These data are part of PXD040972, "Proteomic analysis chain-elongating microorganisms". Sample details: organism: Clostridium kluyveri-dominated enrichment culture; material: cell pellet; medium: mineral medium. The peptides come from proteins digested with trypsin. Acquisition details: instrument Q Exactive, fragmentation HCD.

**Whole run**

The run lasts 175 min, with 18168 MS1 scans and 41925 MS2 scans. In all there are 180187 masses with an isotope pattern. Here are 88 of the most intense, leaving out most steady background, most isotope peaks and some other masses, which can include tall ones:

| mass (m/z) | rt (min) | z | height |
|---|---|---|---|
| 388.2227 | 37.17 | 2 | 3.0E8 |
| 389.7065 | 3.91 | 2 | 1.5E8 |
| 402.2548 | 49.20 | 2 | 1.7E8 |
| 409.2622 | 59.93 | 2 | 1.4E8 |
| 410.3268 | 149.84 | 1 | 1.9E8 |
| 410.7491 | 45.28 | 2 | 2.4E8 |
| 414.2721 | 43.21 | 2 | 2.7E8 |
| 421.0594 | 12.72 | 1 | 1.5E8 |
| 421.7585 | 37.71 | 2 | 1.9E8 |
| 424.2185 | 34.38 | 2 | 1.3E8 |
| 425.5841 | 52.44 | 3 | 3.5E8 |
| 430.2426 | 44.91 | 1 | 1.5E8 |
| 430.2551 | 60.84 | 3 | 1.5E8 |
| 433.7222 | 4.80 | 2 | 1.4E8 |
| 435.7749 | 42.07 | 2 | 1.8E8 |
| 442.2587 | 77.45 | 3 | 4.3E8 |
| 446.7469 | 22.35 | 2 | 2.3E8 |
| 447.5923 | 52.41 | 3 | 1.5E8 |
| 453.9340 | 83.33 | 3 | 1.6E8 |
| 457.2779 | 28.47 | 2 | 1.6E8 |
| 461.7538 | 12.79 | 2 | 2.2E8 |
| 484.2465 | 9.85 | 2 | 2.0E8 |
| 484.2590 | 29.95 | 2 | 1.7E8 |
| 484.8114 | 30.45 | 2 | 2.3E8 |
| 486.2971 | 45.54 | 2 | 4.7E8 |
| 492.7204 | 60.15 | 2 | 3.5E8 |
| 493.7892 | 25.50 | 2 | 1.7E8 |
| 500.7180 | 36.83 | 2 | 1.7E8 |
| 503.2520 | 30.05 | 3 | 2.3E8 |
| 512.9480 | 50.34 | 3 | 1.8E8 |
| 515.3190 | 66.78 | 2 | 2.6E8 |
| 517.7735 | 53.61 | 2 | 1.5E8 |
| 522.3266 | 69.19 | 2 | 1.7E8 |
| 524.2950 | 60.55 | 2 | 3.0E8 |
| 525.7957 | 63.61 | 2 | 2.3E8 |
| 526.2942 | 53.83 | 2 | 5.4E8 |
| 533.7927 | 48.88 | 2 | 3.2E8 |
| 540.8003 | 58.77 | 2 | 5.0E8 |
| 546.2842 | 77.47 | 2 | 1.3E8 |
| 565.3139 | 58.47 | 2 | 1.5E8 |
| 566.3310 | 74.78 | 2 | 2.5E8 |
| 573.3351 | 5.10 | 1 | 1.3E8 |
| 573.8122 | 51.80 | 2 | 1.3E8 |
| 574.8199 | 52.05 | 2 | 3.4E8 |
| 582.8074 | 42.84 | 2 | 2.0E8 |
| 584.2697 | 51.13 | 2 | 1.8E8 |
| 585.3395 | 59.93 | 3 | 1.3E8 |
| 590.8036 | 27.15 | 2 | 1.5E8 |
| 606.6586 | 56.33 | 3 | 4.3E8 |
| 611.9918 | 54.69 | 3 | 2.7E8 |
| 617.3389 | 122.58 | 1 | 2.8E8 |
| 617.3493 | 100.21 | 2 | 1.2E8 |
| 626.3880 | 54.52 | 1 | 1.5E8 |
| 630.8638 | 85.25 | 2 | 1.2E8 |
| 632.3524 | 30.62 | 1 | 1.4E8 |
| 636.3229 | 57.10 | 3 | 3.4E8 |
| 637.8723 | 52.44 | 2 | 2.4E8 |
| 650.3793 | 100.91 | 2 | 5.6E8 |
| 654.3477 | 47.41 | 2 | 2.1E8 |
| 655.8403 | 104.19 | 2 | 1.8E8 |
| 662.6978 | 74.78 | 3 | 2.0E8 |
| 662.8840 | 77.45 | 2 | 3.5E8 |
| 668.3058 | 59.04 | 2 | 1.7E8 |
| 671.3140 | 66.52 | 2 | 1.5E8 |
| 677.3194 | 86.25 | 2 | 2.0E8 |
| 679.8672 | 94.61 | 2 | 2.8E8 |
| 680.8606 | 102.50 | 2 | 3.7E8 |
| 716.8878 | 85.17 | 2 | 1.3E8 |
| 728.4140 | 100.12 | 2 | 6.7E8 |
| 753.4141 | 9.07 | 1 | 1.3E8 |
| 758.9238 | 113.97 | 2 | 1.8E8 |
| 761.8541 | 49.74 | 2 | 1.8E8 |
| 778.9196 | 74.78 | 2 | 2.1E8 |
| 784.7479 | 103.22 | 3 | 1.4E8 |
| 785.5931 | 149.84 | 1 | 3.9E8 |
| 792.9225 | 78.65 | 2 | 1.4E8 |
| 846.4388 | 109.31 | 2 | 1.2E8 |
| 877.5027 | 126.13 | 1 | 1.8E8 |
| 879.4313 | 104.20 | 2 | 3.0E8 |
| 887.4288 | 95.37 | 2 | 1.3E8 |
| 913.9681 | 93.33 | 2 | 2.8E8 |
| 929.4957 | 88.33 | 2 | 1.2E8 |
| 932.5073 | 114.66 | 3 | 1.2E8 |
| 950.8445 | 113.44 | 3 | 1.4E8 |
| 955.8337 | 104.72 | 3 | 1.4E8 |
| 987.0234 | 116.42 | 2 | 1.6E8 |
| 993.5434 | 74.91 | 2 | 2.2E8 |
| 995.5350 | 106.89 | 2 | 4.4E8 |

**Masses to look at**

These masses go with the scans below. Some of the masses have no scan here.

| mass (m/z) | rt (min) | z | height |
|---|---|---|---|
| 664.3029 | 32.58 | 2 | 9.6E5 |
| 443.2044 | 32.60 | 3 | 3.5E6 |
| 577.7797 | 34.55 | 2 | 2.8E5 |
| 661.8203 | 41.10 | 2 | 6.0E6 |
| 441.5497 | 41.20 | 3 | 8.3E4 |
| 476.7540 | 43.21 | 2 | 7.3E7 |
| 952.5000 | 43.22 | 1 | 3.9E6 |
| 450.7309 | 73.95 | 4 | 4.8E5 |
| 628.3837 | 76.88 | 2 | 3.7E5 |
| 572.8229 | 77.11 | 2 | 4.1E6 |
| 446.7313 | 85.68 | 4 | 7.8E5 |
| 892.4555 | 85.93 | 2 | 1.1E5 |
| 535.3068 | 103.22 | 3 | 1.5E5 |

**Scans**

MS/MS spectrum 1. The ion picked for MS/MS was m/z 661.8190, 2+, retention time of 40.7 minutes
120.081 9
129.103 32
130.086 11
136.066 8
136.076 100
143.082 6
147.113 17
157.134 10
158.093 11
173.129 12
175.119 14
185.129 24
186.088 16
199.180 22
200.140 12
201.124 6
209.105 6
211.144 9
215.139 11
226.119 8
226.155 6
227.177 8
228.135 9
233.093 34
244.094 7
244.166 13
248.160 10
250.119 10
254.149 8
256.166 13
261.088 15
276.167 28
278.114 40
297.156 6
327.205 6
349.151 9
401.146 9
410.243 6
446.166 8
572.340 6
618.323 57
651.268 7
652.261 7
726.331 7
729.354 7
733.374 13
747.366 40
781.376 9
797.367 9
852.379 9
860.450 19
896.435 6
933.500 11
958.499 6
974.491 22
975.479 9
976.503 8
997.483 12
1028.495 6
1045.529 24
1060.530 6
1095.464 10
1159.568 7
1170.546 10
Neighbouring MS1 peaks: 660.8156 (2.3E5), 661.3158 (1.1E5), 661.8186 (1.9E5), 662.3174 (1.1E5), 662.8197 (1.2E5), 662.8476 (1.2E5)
Sequence: YNANLEGGVETR
Estimated confidence: confident, 99%
Peak labels:
120.081 9 none
129.103 32 none
130.086 11 none
136.066 8 none
136.076 100 imm. Y
143.082 6 none
147.113 17 none
157.134 10 none
158.093 11 y1-NH3
173.129 12 none
175.119 14 y1
185.129 24 none
186.088 16 int(NA)
199.180 22 none
200.140 12 int(NL-CO)
201.124 6 none
209.105 6 none
211.144 9 none
215.139 11 none
226.119 8 none
226.155 6 none
227.177 8 none
228.135 9 int(NL)
233.093 34 none
244.094 7 int(EGG)
244.166 13 none
248.160 10 none
250.119 10 a2
254.149 8 none
256.166 13 none
261.088 15 b2-NH3
276.167 28 y2
278.114 40 b2
297.156 6 none
327.205 6 none
349.151 9 b3
401.146 9 none
410.243 6 none
446.166 8 b4-NH3
572.340 6 none
618.323 57 y6
651.268 7 none
652.261 7 none
726.331 7 none
729.354 7 y7-H2O
733.374 13 none
747.366 40 y7
781.376 9 none
797.367 9 none
852.379 9 none
860.450 19 y8
896.435 6 none
933.500 11 none
958.499 6 none
974.491 22 y9
975.479 9 none
976.503 8 none
997.483 12 none
1028.495 6 y10-NH3
1045.529 24 y10
1060.530 6 none
1095.464 10 none
1159.568 7 y11
1170.546 10 none
Likely co-fragmented peptide: LAAATVAM(+15.99)ETTTK, 2+, precursor 662.35. Ions: 147.113 = y1, 185.129 = b2, 248.160 = y2, 256.166 = b3, 327.205 = b4, 726.331 = y6, 797.367 = y7, 896.435 = y8, 975.479 = b10, 997.483 = y9

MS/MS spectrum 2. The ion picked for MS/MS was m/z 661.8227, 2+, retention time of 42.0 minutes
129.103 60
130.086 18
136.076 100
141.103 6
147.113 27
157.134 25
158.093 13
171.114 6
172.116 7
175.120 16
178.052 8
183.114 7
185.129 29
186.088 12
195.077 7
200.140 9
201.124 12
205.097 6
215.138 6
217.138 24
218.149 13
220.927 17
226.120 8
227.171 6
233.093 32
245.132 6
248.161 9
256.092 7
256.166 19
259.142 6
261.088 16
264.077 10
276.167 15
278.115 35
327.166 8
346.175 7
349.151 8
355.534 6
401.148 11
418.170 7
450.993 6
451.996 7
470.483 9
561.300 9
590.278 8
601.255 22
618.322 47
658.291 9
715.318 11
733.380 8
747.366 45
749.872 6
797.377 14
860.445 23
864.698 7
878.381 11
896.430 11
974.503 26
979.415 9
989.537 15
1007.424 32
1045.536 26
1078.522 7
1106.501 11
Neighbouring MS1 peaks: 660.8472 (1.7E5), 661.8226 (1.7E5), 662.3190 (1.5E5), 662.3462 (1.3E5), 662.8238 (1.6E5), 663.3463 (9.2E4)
The same precursor as scan 1. Recurring here: scan 1's b3, y1, y2, y6, y7, y8, y9 and y10.
Sequence: YNANLEGGVETR
Estimated confidence: confident, 99%
Peak labels:
129.103 60 none
130.086 18 none
136.076 100 imm. Y
141.103 6 none
147.113 27 none
157.134 25 none
158.093 13 y1-NH3
171.114 6 none
172.116 7 none
175.120 16 y1
178.052 8 none
183.114 7 none
185.129 29 none
186.088 12 none
195.077 7 none
200.140 9 none
201.124 12 none
205.097 6 none
215.138 6 none
217.138 24 none
218.149 13 none
220.927 17 none
226.120 8 none
227.171 6 none
233.093 32 none
245.132 6 none
248.161 9 none
256.092 7 none
256.166 19 none
259.142 6 y2-NH3
261.088 16 b2-NH3
264.077 10 none
276.167 15 y2
278.115 35 b2
327.166 8 none
346.175 7 none
349.151 8 b3
355.534 6 none
401.148 11 none
418.170 7 none
450.993 6 none
451.996 7 none
470.483 9 none
561.300 9 y5
590.278 8 none
601.255 22 none
618.322 47 y6
658.291 9 none
715.318 11 none
733.380 8 none
747.366 45 y7
749.872 6 none
797.377 14 none
860.445 23 y8
864.698 7 none
878.381 11 none
896.430 11 none
974.503 26 y9
979.415 9 none
989.537 15 none
1007.424 32 none
1045.536 26 y10
1078.522 7 none
1106.501 11 none

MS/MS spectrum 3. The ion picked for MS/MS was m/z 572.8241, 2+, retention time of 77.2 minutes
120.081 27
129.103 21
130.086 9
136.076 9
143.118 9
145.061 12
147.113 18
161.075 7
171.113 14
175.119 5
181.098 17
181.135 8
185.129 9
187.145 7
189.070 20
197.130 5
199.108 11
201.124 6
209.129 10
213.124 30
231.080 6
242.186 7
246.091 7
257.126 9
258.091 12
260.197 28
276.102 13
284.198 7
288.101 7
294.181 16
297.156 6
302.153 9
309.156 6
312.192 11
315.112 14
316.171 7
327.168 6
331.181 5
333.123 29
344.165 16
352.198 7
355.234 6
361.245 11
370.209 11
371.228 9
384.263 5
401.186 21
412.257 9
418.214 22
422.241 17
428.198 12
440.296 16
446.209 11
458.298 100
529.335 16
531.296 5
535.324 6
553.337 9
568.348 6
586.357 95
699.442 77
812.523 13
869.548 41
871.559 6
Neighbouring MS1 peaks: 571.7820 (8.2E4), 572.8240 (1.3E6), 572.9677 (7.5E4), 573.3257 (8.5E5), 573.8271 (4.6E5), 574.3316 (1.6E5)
Sequence: SGMGLLGAPTLK
Estimated confidence: confident, 99%
Peak labels:
120.081 27 none
129.103 21 y1-H2O
130.086 9 y1-NH3
136.076 9 none
143.118 9 int(GL-CO)
145.061 12 b2
147.113 18 y1
161.075 7 int(GM-CO)
171.113 14 int(GL)
175.119 5 none
181.098 17 int(PT-H2O)
181.135 8 none
185.129 9 none
187.145 7 none
189.070 20 int(GM)
197.130 5 none
199.108 11 int(PT)
201.124 6 none
209.129 10 none
213.124 30 none
231.080 6 none
242.186 7 y2-H2O
246.091 7 int(GMG)
257.126 9 none
258.091 12 b3-H2O
260.197 28 y2
276.102 13 b3
284.198 7 int(GLL)
288.101 7 none
294.181 16 int(PTL-H2O)
297.156 6 none
302.153 9 int(MGL)
309.156 6 none
312.192 11 int(PTL)
315.112 14 b4-H2O
316.171 7 none
327.168 6 int(GAPT)
331.181 5 none
333.123 29 b4
344.165 16 none
352.198 7 none
355.234 6 int(LLGA)
361.245 11 y3
370.209 11 none
371.228 9 none
384.263 5 none
401.186 21 none
412.257 9 none
418.214 22 a5
422.241 17 none
428.198 12 b5-H2O
440.296 16 none
446.209 11 b5
458.298 100 y4
529.335 16 y5
531.296 5 none
535.324 6 none
553.337 9 none
568.348 6 y6-H2O
586.357 95 y6
699.442 77 y7
812.523 13 y8
869.548 41 y9
871.559 6 none

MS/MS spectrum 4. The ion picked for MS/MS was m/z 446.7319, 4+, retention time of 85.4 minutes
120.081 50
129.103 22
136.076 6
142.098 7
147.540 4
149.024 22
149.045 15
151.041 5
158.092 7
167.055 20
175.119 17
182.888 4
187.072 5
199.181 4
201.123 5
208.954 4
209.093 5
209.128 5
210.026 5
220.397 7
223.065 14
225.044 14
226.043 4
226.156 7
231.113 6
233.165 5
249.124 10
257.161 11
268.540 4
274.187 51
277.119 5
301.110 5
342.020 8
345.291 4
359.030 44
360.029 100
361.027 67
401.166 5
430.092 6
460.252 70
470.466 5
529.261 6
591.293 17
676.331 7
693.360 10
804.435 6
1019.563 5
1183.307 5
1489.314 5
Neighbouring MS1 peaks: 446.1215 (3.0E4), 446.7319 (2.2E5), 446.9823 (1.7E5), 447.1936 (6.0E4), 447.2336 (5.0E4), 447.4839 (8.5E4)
Sequence: KPTSDFKEFLMGEVR
Estimated confidence: confident, 99%
Peak labels:
120.081 50 imm. F
129.103 22 none
136.076 6 none
142.098 7 none
147.540 4 none
149.024 22 none
149.045 15 none
151.041 5 none
158.092 7 y1-NH3
167.055 20 none
175.119 17 y1
182.888 4 none
187.072 5 none
199.181 4 none
201.123 5 none
208.954 4 none
209.093 5 none
209.128 5 b2-NH3
210.026 5 none
220.397 7 none
223.065 14 none
225.044 14 none
226.043 4 none
226.156 7 b2
231.113 6 none
233.165 5 none
249.124 10 none
257.161 11 y2-NH3
268.540 4 none
274.187 51 y2
277.119 5 none
301.110 5 none
342.020 8 none
345.291 4 none
359.030 44 none
360.029 100 none
361.027 67 none
401.166 5 int(PTSD)
430.092 6 none
460.252 70 y4
470.466 5 none
529.261 6 b5
591.293 17 y5
676.331 7 b6
693.360 10 none
804.435 6 none
1019.563 5 none
1183.307 5 none
1489.314 5 none

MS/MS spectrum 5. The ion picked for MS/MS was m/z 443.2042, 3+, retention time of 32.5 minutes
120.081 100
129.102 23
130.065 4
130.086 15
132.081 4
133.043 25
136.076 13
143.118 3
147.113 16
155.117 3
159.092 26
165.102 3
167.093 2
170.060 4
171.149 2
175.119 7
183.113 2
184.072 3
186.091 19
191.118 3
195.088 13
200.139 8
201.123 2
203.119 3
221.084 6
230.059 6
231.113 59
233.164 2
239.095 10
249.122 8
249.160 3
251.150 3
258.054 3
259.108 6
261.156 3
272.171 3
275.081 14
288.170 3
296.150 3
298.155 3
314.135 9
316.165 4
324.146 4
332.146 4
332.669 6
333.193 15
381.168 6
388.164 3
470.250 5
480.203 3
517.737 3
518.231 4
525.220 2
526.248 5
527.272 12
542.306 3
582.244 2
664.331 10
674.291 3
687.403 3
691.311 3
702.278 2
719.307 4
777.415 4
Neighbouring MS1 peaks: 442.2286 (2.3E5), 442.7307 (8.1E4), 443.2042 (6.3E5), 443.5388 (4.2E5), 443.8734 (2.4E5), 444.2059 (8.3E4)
Sequence: EFC(+57.02)NLHGHWK
Estimated confidence: confident, 99%
Peak labels:
120.081 100 imm. F
129.102 23 y1-H2O
130.065 4 none
130.086 15 y1-NH3
132.081 4 none
133.043 25 imm. C(cam)
136.076 13 none
143.118 3 none
147.113 16 y1
155.117 3 none
159.092 26 imm. W
165.102 3 none
167.093 2 int(HG-CO)
170.060 4 none
171.149 2 none
175.119 7 none
183.113 2 none
184.072 3 none
186.091 19 none
191.118 3 none
195.088 13 int(HG)
200.139 8 none
201.123 2 none
203.119 3 none
221.084 6 none
230.059 6 none
231.113 59 none
233.164 2 none
239.095 10 none
249.122 8 a2
249.160 3 none
251.150 3 int(LH)
258.054 3 none
259.108 6 b2-H2O
261.156 3 none
272.171 3 none
275.081 14 int(C(+57.02)N)
288.170 3 none
296.150 3 int(HW-CO)
298.155 3 none
314.135 9 none
316.165 4 y2-NH3
324.146 4 int(HW)
332.146 4 int(HGH)
332.669 6 y5++
333.193 15 y2
381.168 6 int(GHW)
388.164 3 int(C(+57.02)NL)
470.250 5 y3
480.203 3 none
517.737 3 y8-NH3++
518.231 4 none
525.220 2 int(C(+57.02)NLH)
526.248 5 y8++
527.272 12 y4
542.306 3 none
582.244 2 b9-H2O++
664.331 10 y5
674.291 3 none
687.403 3 none
691.311 3 none
702.278 2 none
719.307 4 none
777.415 4 y6

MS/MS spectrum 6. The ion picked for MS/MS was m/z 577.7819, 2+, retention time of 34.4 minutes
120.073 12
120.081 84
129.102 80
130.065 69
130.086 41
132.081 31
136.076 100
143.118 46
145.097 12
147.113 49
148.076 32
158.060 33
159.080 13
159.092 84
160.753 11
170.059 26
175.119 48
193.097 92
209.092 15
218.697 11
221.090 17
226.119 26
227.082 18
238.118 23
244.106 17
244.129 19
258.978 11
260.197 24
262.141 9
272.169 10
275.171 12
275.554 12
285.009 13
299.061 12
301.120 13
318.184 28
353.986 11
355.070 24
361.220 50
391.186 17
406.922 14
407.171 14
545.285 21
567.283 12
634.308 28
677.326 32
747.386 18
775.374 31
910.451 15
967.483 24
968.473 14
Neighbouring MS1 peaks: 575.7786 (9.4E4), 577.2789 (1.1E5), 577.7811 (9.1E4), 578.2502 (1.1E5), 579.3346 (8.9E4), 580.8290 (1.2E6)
Sequence: WGYIDKEDK selected as M+1
Estimated confidence: confident, 99%
Peak labels:
120.073 12 none
120.081 84 none
129.102 80 y1-H2O
130.065 69 none
130.086 41 y1-NH3
132.081 31 none
136.076 100 imm. Y
143.118 46 none
145.097 12 none
147.113 49 y1
148.076 32 none
158.060 33 none
159.080 13 none
159.092 84 imm. W
160.753 11 none
170.059 26 none
175.119 48 none
193.097 92 none
209.092 15 none
218.697 11 none
221.090 17 none
226.119 26 none
227.082 18 none
238.118 23 none
244.106 17 b2
244.129 19 y2-H2O
258.978 11 none
260.197 24 none
262.141 9 y2
272.169 10 none
275.171 12 none
275.554 12 none
285.009 13 none
299.061 12 none
301.120 13 none
318.184 28 none
353.986 11 none
355.070 24 none
361.220 50 none
391.186 17 y3
406.922 14 none
407.171 14 b3
545.285 21 none
567.283 12 none
634.308 28 y5
677.326 32 none
747.386 18 y6
775.374 31 none
910.451 15 y7
967.483 24 y8
968.473 14 none

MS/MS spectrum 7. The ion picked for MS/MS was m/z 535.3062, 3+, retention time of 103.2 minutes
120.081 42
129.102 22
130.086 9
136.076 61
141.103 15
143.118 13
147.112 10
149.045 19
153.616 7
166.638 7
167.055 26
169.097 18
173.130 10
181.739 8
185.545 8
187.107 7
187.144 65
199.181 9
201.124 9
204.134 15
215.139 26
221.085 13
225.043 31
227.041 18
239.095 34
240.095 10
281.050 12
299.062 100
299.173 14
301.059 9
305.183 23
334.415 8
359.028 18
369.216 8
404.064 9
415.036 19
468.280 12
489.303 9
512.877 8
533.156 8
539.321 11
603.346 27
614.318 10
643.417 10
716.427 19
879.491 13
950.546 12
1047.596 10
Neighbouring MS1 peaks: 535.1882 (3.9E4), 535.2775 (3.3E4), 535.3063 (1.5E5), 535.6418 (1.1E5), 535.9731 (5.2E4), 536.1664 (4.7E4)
Sequence: TLVATAPAYLNALTGK
Estimated confidence: confident, 99%
Peak labels:
120.081 42 none
129.102 22 y1-H2O
130.086 9 y1-NH3
136.076 61 imm. Y
141.103 15 none
143.118 13 none
147.112 10 y1
149.045 19 none
153.616 7 none
166.638 7 none
167.055 26 none
169.097 18 none
173.130 10 none
181.739 8 none
185.545 8 none
187.107 7 y2-NH3
187.144 65 a2
199.181 9 none
201.124 9 y4-NH3++
204.134 15 y2
215.139 26 b2
221.085 13 none
225.043 31 none
227.041 18 none
239.095 34 none
240.095 10 none
281.050 12 none
299.062 100 none
299.173 14 int(LNA)
301.059 9 none
305.183 23 y3
334.415 8 none
359.028 18 none
369.216 8 none
404.064 9 none
415.036 19 none
468.280 12 b5-H2O
489.303 9 y5
512.877 8 none
533.156 8 none
539.321 11 b6-H2O
603.346 27 y6
614.318 10 none
643.417 10 none
716.427 19 y7
879.491 13 y8
950.546 12 y9
1047.596 10 y10

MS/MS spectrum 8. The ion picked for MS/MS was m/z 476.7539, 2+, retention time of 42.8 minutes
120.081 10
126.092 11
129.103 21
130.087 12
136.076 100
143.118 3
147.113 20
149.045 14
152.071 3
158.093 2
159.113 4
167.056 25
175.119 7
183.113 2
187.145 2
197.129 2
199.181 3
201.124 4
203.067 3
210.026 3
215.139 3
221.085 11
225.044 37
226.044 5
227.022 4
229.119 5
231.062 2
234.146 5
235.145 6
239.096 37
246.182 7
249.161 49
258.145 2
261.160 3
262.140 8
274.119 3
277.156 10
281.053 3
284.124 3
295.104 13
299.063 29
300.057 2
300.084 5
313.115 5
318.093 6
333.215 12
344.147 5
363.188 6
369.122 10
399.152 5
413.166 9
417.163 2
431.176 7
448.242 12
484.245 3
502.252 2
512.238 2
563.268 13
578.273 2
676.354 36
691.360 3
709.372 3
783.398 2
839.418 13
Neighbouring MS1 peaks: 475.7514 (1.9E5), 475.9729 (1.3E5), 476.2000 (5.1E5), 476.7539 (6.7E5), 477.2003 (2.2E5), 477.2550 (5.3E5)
Sequence: LYIDDSVK
Estimated confidence: confident, 99%
Peak labels:
120.081 10 none
126.092 11 none
129.103 21 y1-H2O
130.087 12 y1-NH3
136.076 100 imm. Y
143.118 3 none
147.113 20 y1
149.045 14 none
152.071 3 none
158.093 2 none
159.113 4 none
167.056 25 none
175.119 7 none
183.113 2 none
187.145 2 none
197.129 2 none
199.181 3 none
201.124 4 int(ID-CO)
203.067 3 int(DS)
210.026 3 none
215.139 3 none
221.085 11 none
225.044 37 none
226.044 5 none
227.022 4 none
229.119 5 int(ID)
231.062 2 int(DD)
234.146 5 none
235.145 6 none
239.096 37 none
246.182 7 y2
249.161 49 a2
258.145 2 none
261.160 3 none
262.140 8 none
274.119 3 none
277.156 10 b2
281.053 3 none
284.124 3 none
295.104 13 none
299.063 29 none
300.057 2 none
300.084 5 int(DDS-H2O)
313.115 5 none
318.093 6 int(DDS)
333.215 12 y3
344.147 5 int(IDD)
363.188 6 none
369.122 10 none
399.152 5 none
413.166 9 none
417.163 2 int(DDSV)
431.176 7 int(IDDS)
448.242 12 y4
484.245 3 none
502.252 2 none
512.238 2 none
563.268 13 y5
578.273 2 none
676.354 36 y6
691.360 3 none
709.372 3 none
783.398 2 none
839.418 13 y7

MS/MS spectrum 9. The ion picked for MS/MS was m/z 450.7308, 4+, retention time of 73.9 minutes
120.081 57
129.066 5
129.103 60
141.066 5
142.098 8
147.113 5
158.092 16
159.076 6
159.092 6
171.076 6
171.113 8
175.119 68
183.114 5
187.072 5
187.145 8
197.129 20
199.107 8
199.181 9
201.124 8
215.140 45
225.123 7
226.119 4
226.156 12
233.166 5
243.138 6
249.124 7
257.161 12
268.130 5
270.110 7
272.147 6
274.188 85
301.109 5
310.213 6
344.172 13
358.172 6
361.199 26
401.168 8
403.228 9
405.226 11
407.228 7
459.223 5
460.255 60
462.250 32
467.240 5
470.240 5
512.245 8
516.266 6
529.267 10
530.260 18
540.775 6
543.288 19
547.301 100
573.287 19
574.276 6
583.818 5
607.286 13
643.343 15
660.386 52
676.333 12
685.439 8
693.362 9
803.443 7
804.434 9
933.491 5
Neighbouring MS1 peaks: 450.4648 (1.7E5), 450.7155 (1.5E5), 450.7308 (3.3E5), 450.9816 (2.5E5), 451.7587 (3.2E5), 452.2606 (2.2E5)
Relative to scan 4, this peptide measures about 16.00 Da heavier. Shared peaks include that scan's b2, b5, b6, y1, y2 and y4. Shifted by that mass: that scan's y5 to 607.286.
Sequence: KPTSDFKEFLM(+15.99)GEVR
Estimated confidence: confident, 99%
Peak labels:
120.081 57 imm. F
129.066 5 none
129.103 60 none
141.066 5 none
142.098 8 none
147.113 5 none
158.092 16 y1-NH3
159.076 6 none
159.092 6 none
171.076 6 none
171.113 8 none
175.119 68 y1
183.114 5 none
187.072 5 none
187.145 8 none
197.129 20 none
199.107 8 b4-NH3++
199.181 9 none
201.124 8 none
215.140 45 none
225.123 7 none
226.119 4 none
226.156 12 b2
233.166 5 none
243.138 6 none
249.124 7 none
257.161 12 y2-NH3
268.130 5 none
270.110 7 none
272.147 6 none
274.188 85 y2
301.109 5 none
310.213 6 none
344.172 13 none
358.172 6 none
361.199 26 none
401.168 8 int(PTSD)
403.228 9 y3
405.226 11 none
407.228 7 none
459.223 5 none
460.255 60 y4
462.250 32 none
467.240 5 b8++
470.240 5 none
512.245 8 b5-NH3
516.266 6 none
529.267 10 b5
530.260 18 none
540.775 6 b9++
543.288 19 y5-CH4SO
547.301 100 none
573.287 19 none
574.276 6 none
583.818 5 none
607.286 13 y5
643.343 15 none
660.386 52 none
676.333 12 b6
685.439 8 none
693.362 9 none
803.443 7 y7-CH4SO
804.434 9 b7
933.491 5 none

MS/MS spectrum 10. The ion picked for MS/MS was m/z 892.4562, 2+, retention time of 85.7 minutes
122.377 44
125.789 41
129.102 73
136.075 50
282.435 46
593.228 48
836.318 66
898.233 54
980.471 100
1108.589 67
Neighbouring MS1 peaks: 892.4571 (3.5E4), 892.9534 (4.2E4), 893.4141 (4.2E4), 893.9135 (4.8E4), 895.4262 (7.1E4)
Sequence: KPTSDFKEFLMGEVR
Estimated confidence: tentative, 60%
Peak labels:
122.377 44 none
125.789 41 none
129.102 73 none
136.075 50 none
282.435 46 none
593.228 48 none
836.318 66 none
898.233 54 none
980.471 100 y8
1108.589 67 y9

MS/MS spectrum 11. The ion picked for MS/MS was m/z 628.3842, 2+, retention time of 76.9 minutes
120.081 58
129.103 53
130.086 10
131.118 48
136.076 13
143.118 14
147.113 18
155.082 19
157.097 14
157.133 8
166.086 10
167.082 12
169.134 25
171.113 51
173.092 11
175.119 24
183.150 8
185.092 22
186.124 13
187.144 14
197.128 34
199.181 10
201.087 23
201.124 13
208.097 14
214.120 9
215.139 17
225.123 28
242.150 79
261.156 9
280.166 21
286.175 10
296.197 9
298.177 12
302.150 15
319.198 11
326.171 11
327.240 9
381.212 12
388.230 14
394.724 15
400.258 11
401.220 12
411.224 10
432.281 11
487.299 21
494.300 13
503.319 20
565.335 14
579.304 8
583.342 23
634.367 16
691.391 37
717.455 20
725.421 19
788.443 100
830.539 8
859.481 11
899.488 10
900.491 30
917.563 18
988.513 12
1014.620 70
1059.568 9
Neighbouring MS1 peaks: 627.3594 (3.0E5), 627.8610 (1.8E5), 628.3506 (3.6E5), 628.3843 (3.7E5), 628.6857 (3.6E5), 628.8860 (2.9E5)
Sequence: IQPSITLAITAK
Estimated confidence: confident, 99%
Peak labels:
120.081 58 none
129.103 53 y1-H2O
130.086 10 y1-NH3
131.118 48 none
136.076 13 none
143.118 14 none
147.113 18 y1
155.082 19 none
157.097 14 none
157.133 8 none
166.086 10 none
167.082 12 none
169.134 25 none
171.113 51 none
173.092 11 none
175.119 24 none
183.150 8 none
185.092 22 none
186.124 13 none
187.144 14 none
197.128 34 none
199.181 10 none
201.087 23 none
201.124 13 y2-NH3
208.097 14 none
214.120 9 none
215.139 17 none
225.123 28 b2-NH3
242.150 79 b2
261.156 9 none
280.166 21 int(PSI-H2O)
286.175 10 int(TLA)
296.197 9 none
298.177 12 int(PSI)
302.150 15 none
319.198 11 y3
326.171 11 none
327.240 9 none
381.212 12 none
388.230 14 none
394.724 15 none
400.258 11 none
401.220 12 none
411.224 10 none
432.281 11 y4
487.299 21 none
494.300 13 none
503.319 20 y5
565.335 14 none
579.304 8 none
583.342 23 int(PSITLA)
634.367 16 none
691.391 37 none
717.455 20 y7
725.421 19 none
788.443 100 none
830.539 8 y8
859.481 11 none
899.488 10 none
900.491 30 none
917.563 18 y9
988.513 12 none
1014.620 70 y10
1059.568 9 none

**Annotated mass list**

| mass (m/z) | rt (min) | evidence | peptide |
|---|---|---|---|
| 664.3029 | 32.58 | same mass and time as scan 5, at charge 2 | EFC(+57.02)NLHGHWK |
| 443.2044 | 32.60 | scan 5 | EFC(+57.02)NLHGHWK |
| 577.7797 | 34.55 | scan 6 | WGYIDKEDK selected as M+1 |
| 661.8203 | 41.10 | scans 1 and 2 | YNANLEGGVETR |
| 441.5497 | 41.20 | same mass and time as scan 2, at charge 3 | YNANLEGGVETR |
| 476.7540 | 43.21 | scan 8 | LYIDDSVK |
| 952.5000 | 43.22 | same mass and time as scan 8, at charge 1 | LYIDDSVK |
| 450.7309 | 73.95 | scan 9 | KPTSDFKEFLM(+15.99)GEVR |
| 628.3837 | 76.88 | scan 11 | IQPSITLAITAK |
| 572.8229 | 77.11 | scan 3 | SGMGLLGAPTLK |
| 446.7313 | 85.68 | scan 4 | KPTSDFKEFLMGEVR |
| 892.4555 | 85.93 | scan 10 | KPTSDFKEFLMGEVR (uncertain) |
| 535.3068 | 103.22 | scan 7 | TLVATAPAYLNALTGK |